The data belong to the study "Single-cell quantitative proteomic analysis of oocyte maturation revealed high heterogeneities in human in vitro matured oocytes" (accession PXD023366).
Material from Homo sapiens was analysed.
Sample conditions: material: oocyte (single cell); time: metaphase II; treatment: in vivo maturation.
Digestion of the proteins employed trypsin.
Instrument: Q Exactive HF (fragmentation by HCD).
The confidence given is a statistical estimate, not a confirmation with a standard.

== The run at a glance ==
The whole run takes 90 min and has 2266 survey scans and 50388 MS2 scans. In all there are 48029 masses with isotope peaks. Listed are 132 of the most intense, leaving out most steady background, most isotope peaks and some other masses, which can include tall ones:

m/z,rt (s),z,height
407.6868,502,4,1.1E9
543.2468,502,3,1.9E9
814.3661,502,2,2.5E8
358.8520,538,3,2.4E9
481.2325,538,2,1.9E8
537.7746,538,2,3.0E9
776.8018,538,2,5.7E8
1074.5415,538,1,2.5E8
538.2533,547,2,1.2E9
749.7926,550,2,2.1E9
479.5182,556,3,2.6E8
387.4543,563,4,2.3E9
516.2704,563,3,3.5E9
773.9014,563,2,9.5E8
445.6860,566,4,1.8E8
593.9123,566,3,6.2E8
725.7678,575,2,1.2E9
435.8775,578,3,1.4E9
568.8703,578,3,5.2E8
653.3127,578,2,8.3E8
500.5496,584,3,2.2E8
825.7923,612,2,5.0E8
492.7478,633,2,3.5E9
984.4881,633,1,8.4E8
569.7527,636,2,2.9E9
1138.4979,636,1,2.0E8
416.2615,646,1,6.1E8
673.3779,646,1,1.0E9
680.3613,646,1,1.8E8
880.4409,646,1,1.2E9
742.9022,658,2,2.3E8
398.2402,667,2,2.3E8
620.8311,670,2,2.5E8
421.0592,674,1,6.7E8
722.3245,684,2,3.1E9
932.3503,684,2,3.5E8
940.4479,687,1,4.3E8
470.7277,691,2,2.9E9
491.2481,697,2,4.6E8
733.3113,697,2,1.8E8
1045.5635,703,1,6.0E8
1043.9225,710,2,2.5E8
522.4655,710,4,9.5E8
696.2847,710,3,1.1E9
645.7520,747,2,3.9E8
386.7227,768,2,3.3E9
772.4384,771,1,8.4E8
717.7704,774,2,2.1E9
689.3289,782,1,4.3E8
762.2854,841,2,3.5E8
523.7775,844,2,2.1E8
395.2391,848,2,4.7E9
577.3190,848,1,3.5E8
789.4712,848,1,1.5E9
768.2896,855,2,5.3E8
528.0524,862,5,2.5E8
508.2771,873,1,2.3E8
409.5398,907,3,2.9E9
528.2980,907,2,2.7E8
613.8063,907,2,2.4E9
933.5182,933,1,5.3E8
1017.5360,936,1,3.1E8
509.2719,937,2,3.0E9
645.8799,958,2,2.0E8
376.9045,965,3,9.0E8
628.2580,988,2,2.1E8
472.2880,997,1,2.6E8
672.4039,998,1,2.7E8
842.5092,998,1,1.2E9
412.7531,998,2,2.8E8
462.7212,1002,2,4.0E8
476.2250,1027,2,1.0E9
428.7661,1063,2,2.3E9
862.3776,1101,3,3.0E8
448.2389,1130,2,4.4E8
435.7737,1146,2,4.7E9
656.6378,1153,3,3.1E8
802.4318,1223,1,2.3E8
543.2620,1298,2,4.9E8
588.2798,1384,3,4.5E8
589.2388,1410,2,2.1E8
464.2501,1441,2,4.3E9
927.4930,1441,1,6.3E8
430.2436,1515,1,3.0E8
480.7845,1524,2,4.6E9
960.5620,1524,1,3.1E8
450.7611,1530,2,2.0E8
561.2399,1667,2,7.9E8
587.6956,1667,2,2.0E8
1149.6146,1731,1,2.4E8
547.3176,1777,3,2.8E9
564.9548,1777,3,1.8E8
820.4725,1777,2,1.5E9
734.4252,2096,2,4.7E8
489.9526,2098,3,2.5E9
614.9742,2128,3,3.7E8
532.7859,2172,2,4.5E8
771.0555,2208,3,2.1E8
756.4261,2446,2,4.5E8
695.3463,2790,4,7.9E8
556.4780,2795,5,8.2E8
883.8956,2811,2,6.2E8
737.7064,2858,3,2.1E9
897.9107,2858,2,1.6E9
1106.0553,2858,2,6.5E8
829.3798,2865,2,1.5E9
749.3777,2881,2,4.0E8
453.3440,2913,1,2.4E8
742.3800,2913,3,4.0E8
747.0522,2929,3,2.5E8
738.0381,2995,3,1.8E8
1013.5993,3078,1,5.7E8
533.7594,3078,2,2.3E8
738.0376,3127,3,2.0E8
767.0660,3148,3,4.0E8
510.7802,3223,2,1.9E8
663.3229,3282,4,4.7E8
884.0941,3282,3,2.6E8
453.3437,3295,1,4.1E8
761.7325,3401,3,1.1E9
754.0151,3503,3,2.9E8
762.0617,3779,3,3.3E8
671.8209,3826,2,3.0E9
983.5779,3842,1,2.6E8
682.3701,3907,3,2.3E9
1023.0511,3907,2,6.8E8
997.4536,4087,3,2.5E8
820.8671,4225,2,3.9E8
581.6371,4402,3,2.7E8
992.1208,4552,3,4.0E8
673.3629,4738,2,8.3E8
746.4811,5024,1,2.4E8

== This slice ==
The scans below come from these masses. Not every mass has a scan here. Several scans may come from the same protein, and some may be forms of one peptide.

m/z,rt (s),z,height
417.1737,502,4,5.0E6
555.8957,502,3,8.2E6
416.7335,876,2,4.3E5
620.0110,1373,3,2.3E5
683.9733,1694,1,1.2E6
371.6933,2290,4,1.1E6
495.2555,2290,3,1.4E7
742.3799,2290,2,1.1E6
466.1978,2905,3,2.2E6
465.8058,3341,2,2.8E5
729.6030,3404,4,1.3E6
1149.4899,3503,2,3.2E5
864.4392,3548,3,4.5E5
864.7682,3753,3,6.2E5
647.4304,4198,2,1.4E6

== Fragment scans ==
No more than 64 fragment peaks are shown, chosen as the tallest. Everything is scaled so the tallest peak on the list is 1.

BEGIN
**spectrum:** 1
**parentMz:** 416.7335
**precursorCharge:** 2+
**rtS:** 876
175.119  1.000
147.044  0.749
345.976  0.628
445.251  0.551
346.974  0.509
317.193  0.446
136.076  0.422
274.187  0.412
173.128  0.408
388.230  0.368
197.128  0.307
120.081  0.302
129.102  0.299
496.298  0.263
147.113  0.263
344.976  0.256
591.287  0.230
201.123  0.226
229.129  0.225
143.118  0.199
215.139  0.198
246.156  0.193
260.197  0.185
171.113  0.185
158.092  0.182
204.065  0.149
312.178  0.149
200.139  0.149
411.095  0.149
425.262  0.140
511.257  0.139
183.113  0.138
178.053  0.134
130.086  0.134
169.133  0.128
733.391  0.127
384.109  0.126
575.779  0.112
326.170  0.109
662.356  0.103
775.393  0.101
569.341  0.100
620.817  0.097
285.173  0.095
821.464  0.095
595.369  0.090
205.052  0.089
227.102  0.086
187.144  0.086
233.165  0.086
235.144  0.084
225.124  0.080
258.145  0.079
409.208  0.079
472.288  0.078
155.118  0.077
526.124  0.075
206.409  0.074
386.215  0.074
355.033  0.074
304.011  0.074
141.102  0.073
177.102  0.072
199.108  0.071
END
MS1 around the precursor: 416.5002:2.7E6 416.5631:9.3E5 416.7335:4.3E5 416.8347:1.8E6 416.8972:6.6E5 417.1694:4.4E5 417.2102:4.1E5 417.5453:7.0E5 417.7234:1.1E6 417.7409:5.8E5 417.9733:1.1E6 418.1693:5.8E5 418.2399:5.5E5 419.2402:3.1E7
Assignment: VALEC[+57.0215]IK
Estimated confidence: fairly high
Close rivals: none found
Source protein: Golgi-specific brefeldin A-resistance guanine nucleotide exchange factor 1 (GBF1, Q92538)
Identified fragments: 147.113 is y1, 260.197 is y2, 662.356 is y5, 733.391 is y6, 171.113 is b2, 129.102 is y1-H2O, 130.086 is y1-NH3, 143.118 is a2

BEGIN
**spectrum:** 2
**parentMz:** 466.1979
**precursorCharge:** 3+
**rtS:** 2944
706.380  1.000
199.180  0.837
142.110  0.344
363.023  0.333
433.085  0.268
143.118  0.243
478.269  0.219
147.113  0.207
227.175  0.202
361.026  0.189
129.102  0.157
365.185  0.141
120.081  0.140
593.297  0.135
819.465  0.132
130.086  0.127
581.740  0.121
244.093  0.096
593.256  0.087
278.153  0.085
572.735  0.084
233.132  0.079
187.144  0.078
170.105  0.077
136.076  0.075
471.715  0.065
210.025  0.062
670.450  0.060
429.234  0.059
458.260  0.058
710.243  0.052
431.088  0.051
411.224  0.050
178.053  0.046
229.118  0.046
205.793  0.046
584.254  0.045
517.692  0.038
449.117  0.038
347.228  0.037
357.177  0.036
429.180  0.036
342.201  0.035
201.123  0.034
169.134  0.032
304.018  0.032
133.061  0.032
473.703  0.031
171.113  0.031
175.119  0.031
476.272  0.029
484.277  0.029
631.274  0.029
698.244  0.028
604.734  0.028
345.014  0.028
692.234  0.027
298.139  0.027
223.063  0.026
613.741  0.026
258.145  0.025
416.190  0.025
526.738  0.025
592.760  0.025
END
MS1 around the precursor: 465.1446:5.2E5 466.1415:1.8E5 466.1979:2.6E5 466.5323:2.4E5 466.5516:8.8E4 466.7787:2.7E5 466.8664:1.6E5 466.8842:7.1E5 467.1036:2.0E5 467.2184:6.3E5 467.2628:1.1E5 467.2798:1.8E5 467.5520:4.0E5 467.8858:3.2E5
Assignment: unidentified

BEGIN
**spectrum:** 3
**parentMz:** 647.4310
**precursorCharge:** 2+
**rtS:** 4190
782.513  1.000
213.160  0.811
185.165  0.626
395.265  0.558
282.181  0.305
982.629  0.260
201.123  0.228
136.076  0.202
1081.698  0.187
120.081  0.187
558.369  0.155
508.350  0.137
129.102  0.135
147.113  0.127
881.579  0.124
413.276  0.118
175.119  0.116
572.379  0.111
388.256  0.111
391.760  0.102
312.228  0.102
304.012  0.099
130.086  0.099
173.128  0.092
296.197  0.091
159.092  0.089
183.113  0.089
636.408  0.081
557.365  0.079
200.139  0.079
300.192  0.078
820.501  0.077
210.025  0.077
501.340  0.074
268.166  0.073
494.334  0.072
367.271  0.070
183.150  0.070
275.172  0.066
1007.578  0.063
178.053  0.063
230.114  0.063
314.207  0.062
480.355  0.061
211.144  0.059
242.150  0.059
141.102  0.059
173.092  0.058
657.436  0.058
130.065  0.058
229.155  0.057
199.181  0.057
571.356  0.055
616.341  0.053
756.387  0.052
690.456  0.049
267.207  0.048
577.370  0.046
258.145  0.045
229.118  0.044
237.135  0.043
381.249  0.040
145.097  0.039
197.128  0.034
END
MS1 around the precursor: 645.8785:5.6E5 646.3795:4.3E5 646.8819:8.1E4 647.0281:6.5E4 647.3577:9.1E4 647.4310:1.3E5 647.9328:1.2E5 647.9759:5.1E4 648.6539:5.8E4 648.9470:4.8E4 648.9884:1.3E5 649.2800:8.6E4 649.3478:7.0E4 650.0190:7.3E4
Assignment: VLVTVPLALLQK
Estimated confidence: high
Close rivals: none found
Source protein: Lysine-specific histone demethylase 2 (KDM1B, Q8NB78)
Identified fragments: 147.113 is y1, 275.172 is y2, 388.256 is y3, 501.340 is y4, 572.379 is y5, 782.513 is y7, 391.760 is y7^2+, 881.579 is y8, 982.629 is y9, 1081.698 is y10, 213.160 is b2, 312.228 is b3, 413.276 is b4, 129.102 is y1-H2O, 130.086 is y1-NH3, 258.145 is y2-NH3, 395.265 is b4-H2O, 494.334 is b5-H2O, 185.165 is a2, 173.128 is int VT-CO, 183.113 is int VT-H2O, 183.150 is int PL-CO, 197.128 is int VP, 201.123 is int VT, 211.144 is int PL, 242.150 is int LQ, 282.181 is int PLA, 296.197 is int LVT-H2O, 300.192 is int VTV, 314.207 is int LVT, 381.249 is int VPLA, 508.350 is int PLALL, 636.408 is int PLALLQ

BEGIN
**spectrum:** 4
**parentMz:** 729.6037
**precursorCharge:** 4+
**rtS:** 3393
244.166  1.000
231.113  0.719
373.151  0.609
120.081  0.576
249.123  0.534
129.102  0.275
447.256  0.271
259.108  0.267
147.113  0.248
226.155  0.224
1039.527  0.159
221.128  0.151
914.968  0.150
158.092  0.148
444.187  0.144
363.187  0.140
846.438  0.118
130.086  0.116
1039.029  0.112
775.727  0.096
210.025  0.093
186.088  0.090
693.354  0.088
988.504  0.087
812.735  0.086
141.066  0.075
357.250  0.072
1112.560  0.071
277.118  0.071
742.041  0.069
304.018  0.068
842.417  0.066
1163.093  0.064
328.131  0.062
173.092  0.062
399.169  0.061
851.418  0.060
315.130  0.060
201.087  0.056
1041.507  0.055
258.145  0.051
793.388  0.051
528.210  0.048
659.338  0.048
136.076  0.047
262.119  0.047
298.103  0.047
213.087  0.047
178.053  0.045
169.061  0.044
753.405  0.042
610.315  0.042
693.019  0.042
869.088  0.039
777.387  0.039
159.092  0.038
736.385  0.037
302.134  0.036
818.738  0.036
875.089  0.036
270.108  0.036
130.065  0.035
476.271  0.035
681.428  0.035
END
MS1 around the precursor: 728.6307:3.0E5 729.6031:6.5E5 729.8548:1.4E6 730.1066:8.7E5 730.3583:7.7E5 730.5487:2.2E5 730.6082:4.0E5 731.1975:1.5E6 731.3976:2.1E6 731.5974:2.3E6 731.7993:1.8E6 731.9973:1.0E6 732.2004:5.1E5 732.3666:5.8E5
Assignment: EFNAETFTFHADIC[+57.0215]TLSEKERQ[+0.9840]IK
Estimated confidence: medium
Close rivals: none found
Source protein: Albumin (ALB, P02768), if the peptide is right
Identified fragments: 147.113 is y1, 753.405 is y12^2+, 846.438 is y14^2+, 914.968 is y15^2+, 610.315 is y15^3+, 988.504 is y16^2+, 659.338 is y16^3+, 1039.029 is y17^2+, 693.019 is y17^3+, 1112.560 is y18^2+, 742.041 is y18^3+, 1163.093 is y19^2+, 775.727 is y19^3+, 818.738 is y20^3+, 842.417 is y21^3+, 277.118 is b2, 129.102 is y1-H2O, 130.086 is y1-NH3, 259.108 is b2-H2O, 373.151 is b3-H2O, 444.187 is b4-H2O, 249.123 is a2, 158.092 is int NA-CO, 173.092 is int AE-CO, 186.088 is int NA, 201.087 is int AE, 258.145 is int EK, 262.119 is int FN, 302.134 is int AET, 315.130 is int NAE, 120.081 is imm(F), 693.354 is y17^3+ isotope, 1039.527 is y17^2+ isotope

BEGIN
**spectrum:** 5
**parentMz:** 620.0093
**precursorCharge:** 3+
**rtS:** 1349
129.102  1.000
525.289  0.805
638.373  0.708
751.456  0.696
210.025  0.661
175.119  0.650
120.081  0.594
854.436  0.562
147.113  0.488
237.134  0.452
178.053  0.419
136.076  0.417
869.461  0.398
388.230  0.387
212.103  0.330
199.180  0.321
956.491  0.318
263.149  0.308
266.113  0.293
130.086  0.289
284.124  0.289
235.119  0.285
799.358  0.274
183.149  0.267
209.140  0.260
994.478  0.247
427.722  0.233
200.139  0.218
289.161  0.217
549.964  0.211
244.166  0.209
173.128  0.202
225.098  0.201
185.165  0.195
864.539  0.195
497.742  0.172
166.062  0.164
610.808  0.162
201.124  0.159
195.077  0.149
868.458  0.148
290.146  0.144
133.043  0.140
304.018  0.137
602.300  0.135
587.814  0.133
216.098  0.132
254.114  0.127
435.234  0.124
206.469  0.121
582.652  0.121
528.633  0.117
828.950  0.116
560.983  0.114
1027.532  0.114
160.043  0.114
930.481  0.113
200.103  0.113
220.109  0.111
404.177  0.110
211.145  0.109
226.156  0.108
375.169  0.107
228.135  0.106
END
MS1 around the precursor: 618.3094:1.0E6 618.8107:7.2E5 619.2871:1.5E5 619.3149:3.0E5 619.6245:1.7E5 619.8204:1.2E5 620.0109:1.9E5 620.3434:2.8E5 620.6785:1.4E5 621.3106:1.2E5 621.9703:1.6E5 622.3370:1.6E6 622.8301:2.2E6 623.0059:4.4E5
Assignment: IPHVQGM[+15.9949]SQILIHVNR
Estimated confidence: high
Close rivals: none found
Source protein: KH domain-containing protein 3 (KHDC3L, Q587J8)
Identified fragments: 175.119 is y1, 289.161 is y2, 388.230 is y3, 525.289 is y4, 263.149 is y4^2+, 638.373 is y5, 751.456 is y6, 864.539 is y7, 549.964 is y14^3+, 211.145 is b2, 994.478 is b9, 497.742 is b9^2+, 930.481 is b9-CH4SO, 183.149 is a2

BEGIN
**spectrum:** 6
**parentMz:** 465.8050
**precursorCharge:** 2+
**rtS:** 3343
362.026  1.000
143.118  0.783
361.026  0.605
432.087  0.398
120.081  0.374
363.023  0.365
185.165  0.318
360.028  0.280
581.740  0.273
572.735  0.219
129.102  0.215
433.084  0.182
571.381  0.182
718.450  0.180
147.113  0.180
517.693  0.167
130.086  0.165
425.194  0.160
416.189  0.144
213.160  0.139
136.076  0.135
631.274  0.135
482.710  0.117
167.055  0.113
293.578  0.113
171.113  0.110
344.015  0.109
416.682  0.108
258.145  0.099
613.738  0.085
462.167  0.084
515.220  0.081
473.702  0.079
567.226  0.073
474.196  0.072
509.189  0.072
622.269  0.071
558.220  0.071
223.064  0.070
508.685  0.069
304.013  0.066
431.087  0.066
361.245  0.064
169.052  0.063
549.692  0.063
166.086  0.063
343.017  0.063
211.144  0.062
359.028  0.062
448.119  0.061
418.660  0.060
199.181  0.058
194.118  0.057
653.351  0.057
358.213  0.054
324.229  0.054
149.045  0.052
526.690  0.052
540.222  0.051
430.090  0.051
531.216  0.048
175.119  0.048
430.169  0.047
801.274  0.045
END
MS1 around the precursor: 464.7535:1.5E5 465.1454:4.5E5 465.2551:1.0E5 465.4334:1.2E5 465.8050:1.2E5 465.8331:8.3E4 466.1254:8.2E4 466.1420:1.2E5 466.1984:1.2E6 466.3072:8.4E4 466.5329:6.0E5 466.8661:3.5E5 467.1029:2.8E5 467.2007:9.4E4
Assignment: VLFPLLTK
Estimated confidence: fairly high
Close rivals: none found
Source protein: Golgi-specific brefeldin A-resistance guanine nucleotide exchange factor 1 (GBF1, Q92538)
Identified fragments: 147.113 is y1, 361.245 is y3, 571.381 is y5, 718.450 is y6, 213.160 is b2, 129.102 is y1-H2O, 130.086 is y1-NH3, 185.165 is a2, 120.081 is imm(F)

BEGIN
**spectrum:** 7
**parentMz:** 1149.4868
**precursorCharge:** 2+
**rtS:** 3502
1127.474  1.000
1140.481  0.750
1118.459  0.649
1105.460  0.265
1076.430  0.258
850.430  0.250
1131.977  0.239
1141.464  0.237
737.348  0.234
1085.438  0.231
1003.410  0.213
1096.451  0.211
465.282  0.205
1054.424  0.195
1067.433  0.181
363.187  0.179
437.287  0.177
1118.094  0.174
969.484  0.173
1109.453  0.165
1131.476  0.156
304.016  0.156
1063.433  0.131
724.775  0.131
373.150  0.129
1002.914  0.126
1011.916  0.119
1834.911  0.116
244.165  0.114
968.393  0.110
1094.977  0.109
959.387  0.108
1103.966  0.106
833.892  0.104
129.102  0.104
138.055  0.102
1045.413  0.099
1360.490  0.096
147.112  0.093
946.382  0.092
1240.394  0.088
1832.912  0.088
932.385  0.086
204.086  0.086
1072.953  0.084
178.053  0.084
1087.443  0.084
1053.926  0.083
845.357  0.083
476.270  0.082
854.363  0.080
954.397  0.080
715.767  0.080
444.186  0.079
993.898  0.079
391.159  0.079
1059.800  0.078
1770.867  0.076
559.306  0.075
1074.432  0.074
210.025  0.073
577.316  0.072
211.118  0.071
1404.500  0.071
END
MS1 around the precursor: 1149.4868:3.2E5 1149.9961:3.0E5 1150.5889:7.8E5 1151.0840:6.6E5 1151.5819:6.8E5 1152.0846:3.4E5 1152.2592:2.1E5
Assignment: EFNAETFTFHADIC[+57.0215]TLSEK with a calcium ion in place of two protons (+37.947 Da); the site is not settled
Estimated confidence: fairly high
Close rivals: none found
Source protein: Albumin (ALB, P02768)
Identified fragments: 147.112 is y1, 363.187 is y3, 476.270 is y4, 577.316 is y5, 737.348 is y6, 850.430 is y7, 1003.410 is y8, 1074.432 is y9, 854.363 is y14^2+, 954.397 is y16^2+, 391.159 is b3, 724.775 is b12^2+, 968.393 is b16^2+, 1011.916 is b17^2+, 1076.430 is b18^2+, 129.102 is y1-H2O, 559.306 is y5-H2O, 845.357 is y14-H2O^2+, 373.150 is b3-H2O, 444.186 is b4-H2O, 715.767 is b12-H2O^2+, 959.387 is b16-H2O^2+, 1002.914 is b17-H2O^2+, 1067.433 is b18-H2O^2+, 1140.481 is precursor-H2O^2+

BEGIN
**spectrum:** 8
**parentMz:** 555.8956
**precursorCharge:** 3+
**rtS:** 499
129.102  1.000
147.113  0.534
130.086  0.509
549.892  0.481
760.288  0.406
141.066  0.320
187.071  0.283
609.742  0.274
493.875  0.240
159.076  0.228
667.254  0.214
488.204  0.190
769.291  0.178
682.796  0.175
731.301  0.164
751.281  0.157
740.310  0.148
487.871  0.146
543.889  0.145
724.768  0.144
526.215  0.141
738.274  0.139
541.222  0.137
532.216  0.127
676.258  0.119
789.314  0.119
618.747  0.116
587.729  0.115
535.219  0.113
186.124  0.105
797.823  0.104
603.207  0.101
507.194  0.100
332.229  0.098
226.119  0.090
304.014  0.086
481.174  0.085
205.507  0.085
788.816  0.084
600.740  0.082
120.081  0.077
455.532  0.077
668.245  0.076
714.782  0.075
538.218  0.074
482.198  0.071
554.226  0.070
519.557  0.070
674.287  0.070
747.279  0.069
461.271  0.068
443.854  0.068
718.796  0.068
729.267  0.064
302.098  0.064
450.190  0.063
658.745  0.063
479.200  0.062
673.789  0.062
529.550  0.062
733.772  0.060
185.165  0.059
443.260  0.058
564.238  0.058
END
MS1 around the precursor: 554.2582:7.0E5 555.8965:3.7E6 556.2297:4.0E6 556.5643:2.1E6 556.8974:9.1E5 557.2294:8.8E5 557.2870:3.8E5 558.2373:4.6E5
Assignment: ADDKETC[+57.0215]FAEEGKK + a calcium ion in place of two protons (+37.947 Da) (site open)
Estimated confidence: fairly high
Close rivals: none found
Source protein: Albumin (ALB, P02768)
Identified fragments: 147.113 is y1, 332.229 is y3, 461.271 is y4, 618.747 is y10^2+, 682.796 is y11^2+, 455.532 is y11^3+, 740.310 is y12^2+, 493.875 is y12^3+, 797.823 is y13^2+, 532.216 is y13^3+, 187.071 is b2, 302.098 is b3, 603.207 is b10^2+, 760.288 is b13^2+, 129.102 is y1-H2O, 130.086 is y1-NH3, 443.260 is y4-H2O, 609.742 is y10-H2O^2+, 673.789 is y11-H2O^2+, 674.287 is y11-NH3^2+, 731.301 is y12-H2O^2+, 788.816 is y13-H2O^2+, 789.314 is y13-NH3^2+, 751.281 is b13-H2O^2+, 159.076 is a2, 549.892 is precursor-H2O^3+, 186.124 is int GK, 120.081 is imm(F)

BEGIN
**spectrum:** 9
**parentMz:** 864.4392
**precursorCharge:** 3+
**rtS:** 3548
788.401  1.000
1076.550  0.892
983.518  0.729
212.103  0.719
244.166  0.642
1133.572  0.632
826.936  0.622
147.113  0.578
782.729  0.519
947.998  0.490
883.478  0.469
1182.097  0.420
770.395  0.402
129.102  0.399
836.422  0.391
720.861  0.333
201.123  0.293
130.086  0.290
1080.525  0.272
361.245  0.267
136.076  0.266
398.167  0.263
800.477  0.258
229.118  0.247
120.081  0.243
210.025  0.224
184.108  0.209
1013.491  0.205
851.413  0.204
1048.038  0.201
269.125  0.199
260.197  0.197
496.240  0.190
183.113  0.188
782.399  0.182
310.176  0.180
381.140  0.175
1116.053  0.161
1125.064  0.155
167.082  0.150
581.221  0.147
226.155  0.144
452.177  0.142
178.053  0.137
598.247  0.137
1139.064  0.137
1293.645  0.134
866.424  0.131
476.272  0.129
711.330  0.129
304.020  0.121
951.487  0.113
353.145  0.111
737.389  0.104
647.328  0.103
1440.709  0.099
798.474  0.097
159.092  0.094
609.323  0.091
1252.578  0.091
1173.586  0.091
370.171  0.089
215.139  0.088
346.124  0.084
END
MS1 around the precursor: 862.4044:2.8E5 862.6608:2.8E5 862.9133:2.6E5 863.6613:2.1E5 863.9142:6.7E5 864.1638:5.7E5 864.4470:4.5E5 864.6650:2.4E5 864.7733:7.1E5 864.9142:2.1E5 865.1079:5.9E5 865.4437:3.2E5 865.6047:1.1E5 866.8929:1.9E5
Assignment: LDPNGEAEILVFGRPSYQEDTIK
Estimated confidence: high
Close rivals: none found
Source protein: KH domain-containing protein 3 (KHDC3L, Q587J8)
Identified fragments: 147.113 is y1, 260.197 is y2, 361.245 is y3, 476.272 is y4, 1080.525 is y9, 1293.645 is y11, 647.328 is y11^2+, 1440.709 is y12, 720.861 is y12^2+, 770.395 is y13^2+, 826.936 is y14^2+, 883.478 is y15^2+, 947.998 is y16^2+, 983.518 is y17^2+, 1048.038 is y18^2+, 1076.550 is y19^2+, 1133.572 is y20^2+, 1182.097 is y21^2+, 788.401 is y21^3+, 229.118 is b2, 129.102 is y1-H2O, 130.086 is y1-NH3, 1125.064 is y20-NH3^2+, 1173.586 is y21-NH3^2+, 201.123 is a2, 184.108 is int PN-CO, 212.103 is int PN, 215.139 is int TI, 269.125 is int PNG, 346.124 is int EDT, 398.167 is int PNGE, 598.247 is int PNGEAE, 120.081 is imm(F), 136.076 is imm(Y)

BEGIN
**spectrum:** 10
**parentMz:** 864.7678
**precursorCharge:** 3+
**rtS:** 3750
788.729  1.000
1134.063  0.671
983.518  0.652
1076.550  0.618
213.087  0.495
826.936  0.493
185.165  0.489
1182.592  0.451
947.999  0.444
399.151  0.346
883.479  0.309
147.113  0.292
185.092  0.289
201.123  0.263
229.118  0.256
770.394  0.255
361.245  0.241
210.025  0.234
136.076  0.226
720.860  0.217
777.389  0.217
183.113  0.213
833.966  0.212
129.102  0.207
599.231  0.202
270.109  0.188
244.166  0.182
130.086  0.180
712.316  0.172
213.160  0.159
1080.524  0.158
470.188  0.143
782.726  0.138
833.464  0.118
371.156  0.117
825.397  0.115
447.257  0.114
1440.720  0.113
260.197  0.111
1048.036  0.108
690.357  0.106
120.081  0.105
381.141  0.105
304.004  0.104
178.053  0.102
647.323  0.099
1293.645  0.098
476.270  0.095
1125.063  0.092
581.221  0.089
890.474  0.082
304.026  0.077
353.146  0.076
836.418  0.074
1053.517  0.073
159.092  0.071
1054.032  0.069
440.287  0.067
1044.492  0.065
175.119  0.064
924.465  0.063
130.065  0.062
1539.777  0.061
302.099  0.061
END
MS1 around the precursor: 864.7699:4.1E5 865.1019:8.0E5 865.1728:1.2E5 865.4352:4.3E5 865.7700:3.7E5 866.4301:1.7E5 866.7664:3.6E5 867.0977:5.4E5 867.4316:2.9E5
Relative to scan 9, this peptide measures about 0.99 Da heavier. The peaks in common include scan 9's y12^2+, y13^2+, y14^2+, y15^2+, y16^2+, y17^2+, y18^2+ and y19^2+. Shifted by that mass, divided by the ion's charge: that scan's y20^2+ to 1134.063, y21^2+ to 1182.592, y21^3+ to 788.729.
Assignment: LDPN[+0.9840]GEAEILVFGRPSYQEDTIK
Estimated confidence: high
Close rivals: none found
Source protein: KH domain-containing protein 3 (KHDC3L, Q587J8)
Identified fragments: 147.113 is y1, 260.197 is y2, 361.245 is y3, 476.270 is y4, 1080.524 is y9, 1293.645 is y11, 647.323 is y11^2+, 1440.720 is y12, 720.860 is y12^2+, 1539.777 is y13, 770.394 is y13^2+, 826.936 is y14^2+, 883.479 is y15^2+, 947.999 is y16^2+, 983.518 is y17^2+, 1048.036 is y18^2+, 1076.550 is y19^2+, 1134.063 is y20^2+, 1182.592 is y21^2+, 788.729 is y21^3+, 229.118 is b2, 1053.517 is b10, 129.102 is y1-H2O, 130.086 is y1-NH3, 1125.063 is y20-H2O^2+, 201.123 is a2, 185.092 is int PS, 185.165 is int LV-CO, 213.087 is int DP, 213.160 is int LV, 270.109 is int PN[+0.9840]G, 302.099 is int N[+0.9840]GE, 399.151 is int PN[+0.9840]GE, 470.188 is int PN[+0.9840]GEA, 599.231 is int PN[+0.9840]GEAE, 120.081 is imm(F), 136.076 is imm(Y)

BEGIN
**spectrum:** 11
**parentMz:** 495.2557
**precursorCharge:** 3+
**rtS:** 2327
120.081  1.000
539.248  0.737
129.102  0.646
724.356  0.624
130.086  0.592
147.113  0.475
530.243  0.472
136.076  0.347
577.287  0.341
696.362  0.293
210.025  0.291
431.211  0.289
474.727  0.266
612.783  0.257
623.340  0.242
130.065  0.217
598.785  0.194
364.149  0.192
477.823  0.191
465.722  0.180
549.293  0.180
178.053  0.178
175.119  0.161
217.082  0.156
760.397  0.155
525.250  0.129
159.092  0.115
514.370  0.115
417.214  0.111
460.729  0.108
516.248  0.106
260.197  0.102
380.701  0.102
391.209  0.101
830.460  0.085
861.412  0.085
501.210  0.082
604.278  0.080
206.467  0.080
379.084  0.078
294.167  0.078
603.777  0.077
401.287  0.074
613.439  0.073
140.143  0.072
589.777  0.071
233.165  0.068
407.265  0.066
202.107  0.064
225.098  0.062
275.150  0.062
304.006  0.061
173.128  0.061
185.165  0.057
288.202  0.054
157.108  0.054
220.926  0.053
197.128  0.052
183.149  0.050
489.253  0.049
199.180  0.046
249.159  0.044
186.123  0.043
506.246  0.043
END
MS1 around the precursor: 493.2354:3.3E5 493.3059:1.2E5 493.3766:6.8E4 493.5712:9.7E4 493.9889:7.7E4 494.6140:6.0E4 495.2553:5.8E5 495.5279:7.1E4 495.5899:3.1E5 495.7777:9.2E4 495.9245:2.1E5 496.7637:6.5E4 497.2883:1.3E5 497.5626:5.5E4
Assignment: RFSWFHSEFLK
Estimated confidence: high
Close rivals: none found
Source protein: KH domain-containing protein 3 (KHDC3L, Q587J8)
Identified fragments: 147.113 is y1, 260.197 is y2, 407.265 is y3, 623.340 is y5, 760.397 is y6, 380.701 is y6^2+, 391.209 is b3, 577.287 is b4, 724.356 is b5, 861.412 is b6, 431.211 is b6^2+, 474.727 is b7^2+, 539.248 is b8^2+, 612.783 is b9^2+, 129.102 is y1-H2O, 130.086 is y1-NH3, 465.722 is b7-H2O^2+, 530.243 is b8-H2O^2+, 603.777 is b9-H2O^2+, 549.293 is a4, 696.362 is a5, 489.253 is precursor-H2O^3+, 217.082 is int SE, 225.098 is int HS, 364.149 is int SEF, 501.210 is int FHSE, 120.081 is imm(F), 159.092 is imm(W), 604.278 is b9-H2O^2+ isotope

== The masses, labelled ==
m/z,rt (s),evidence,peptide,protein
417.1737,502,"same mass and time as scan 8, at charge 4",ADDKETC[+57.0215]FAEEGKK with a calcium ion in place of two protons (+37.947 Da); the site is not settled,ALB
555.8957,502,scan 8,ADDKETC[+57.0215]FAEEGKK with a calcium ion in place of two protons (+37.947 Da); the site is not settled,ALB
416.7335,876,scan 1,VALEC[+57.0215]IK,GBF1
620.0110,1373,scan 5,IPHVQGM[+15.9949]SQILIHVNR,KHDC3L
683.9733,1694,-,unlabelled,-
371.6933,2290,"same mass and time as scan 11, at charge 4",RFSWFHSEFLK,KHDC3L
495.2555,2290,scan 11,RFSWFHSEFLK,KHDC3L
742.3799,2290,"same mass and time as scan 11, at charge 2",RFSWFHSEFLK,KHDC3L
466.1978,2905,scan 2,unlabelled,-
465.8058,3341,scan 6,VLFPLLTK,GBF1
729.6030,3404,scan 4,EFNAETFTFHADIC[+57.0215]TLSEKERQ[+0.9840]IK (uncertain),"ALB, if the peptide is right"
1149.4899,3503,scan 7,EFNAETFTFHADIC[+57.0215]TLSEK with a calcium ion in place of two protons (+37.947 Da) (unlocalised),ALB
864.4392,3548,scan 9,LDPNGEAEILVFGRPSYQEDTIK,KHDC3L
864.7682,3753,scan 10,LDPN[+0.9840]GEAEILVFGRPSYQEDTIK,KHDC3L
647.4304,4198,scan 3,VLVTVPLALLQK,KDM1B

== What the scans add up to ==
- Scans 1 and 6: 2 peptides of Golgi-specific brefeldin A-resistance guanine nucleotide exchange factor 1 (GBF1, Q92538). These scans cover residues 1107-1113 and 1593-1600 of its 1860 residues.
- Scans 5, 9, 10 and 11: 3 peptides of KH domain-containing protein 3 (KHDC3L, Q587J8). These scans cover residues 30-40 and 63-101 of its 217 residues.
- Scans 7 and 8: 2 peptides of Albumin (ALB, P02768). These scans cover residues 525-543 and 585-598 of its 609 residues. Scan 4 may belong here too.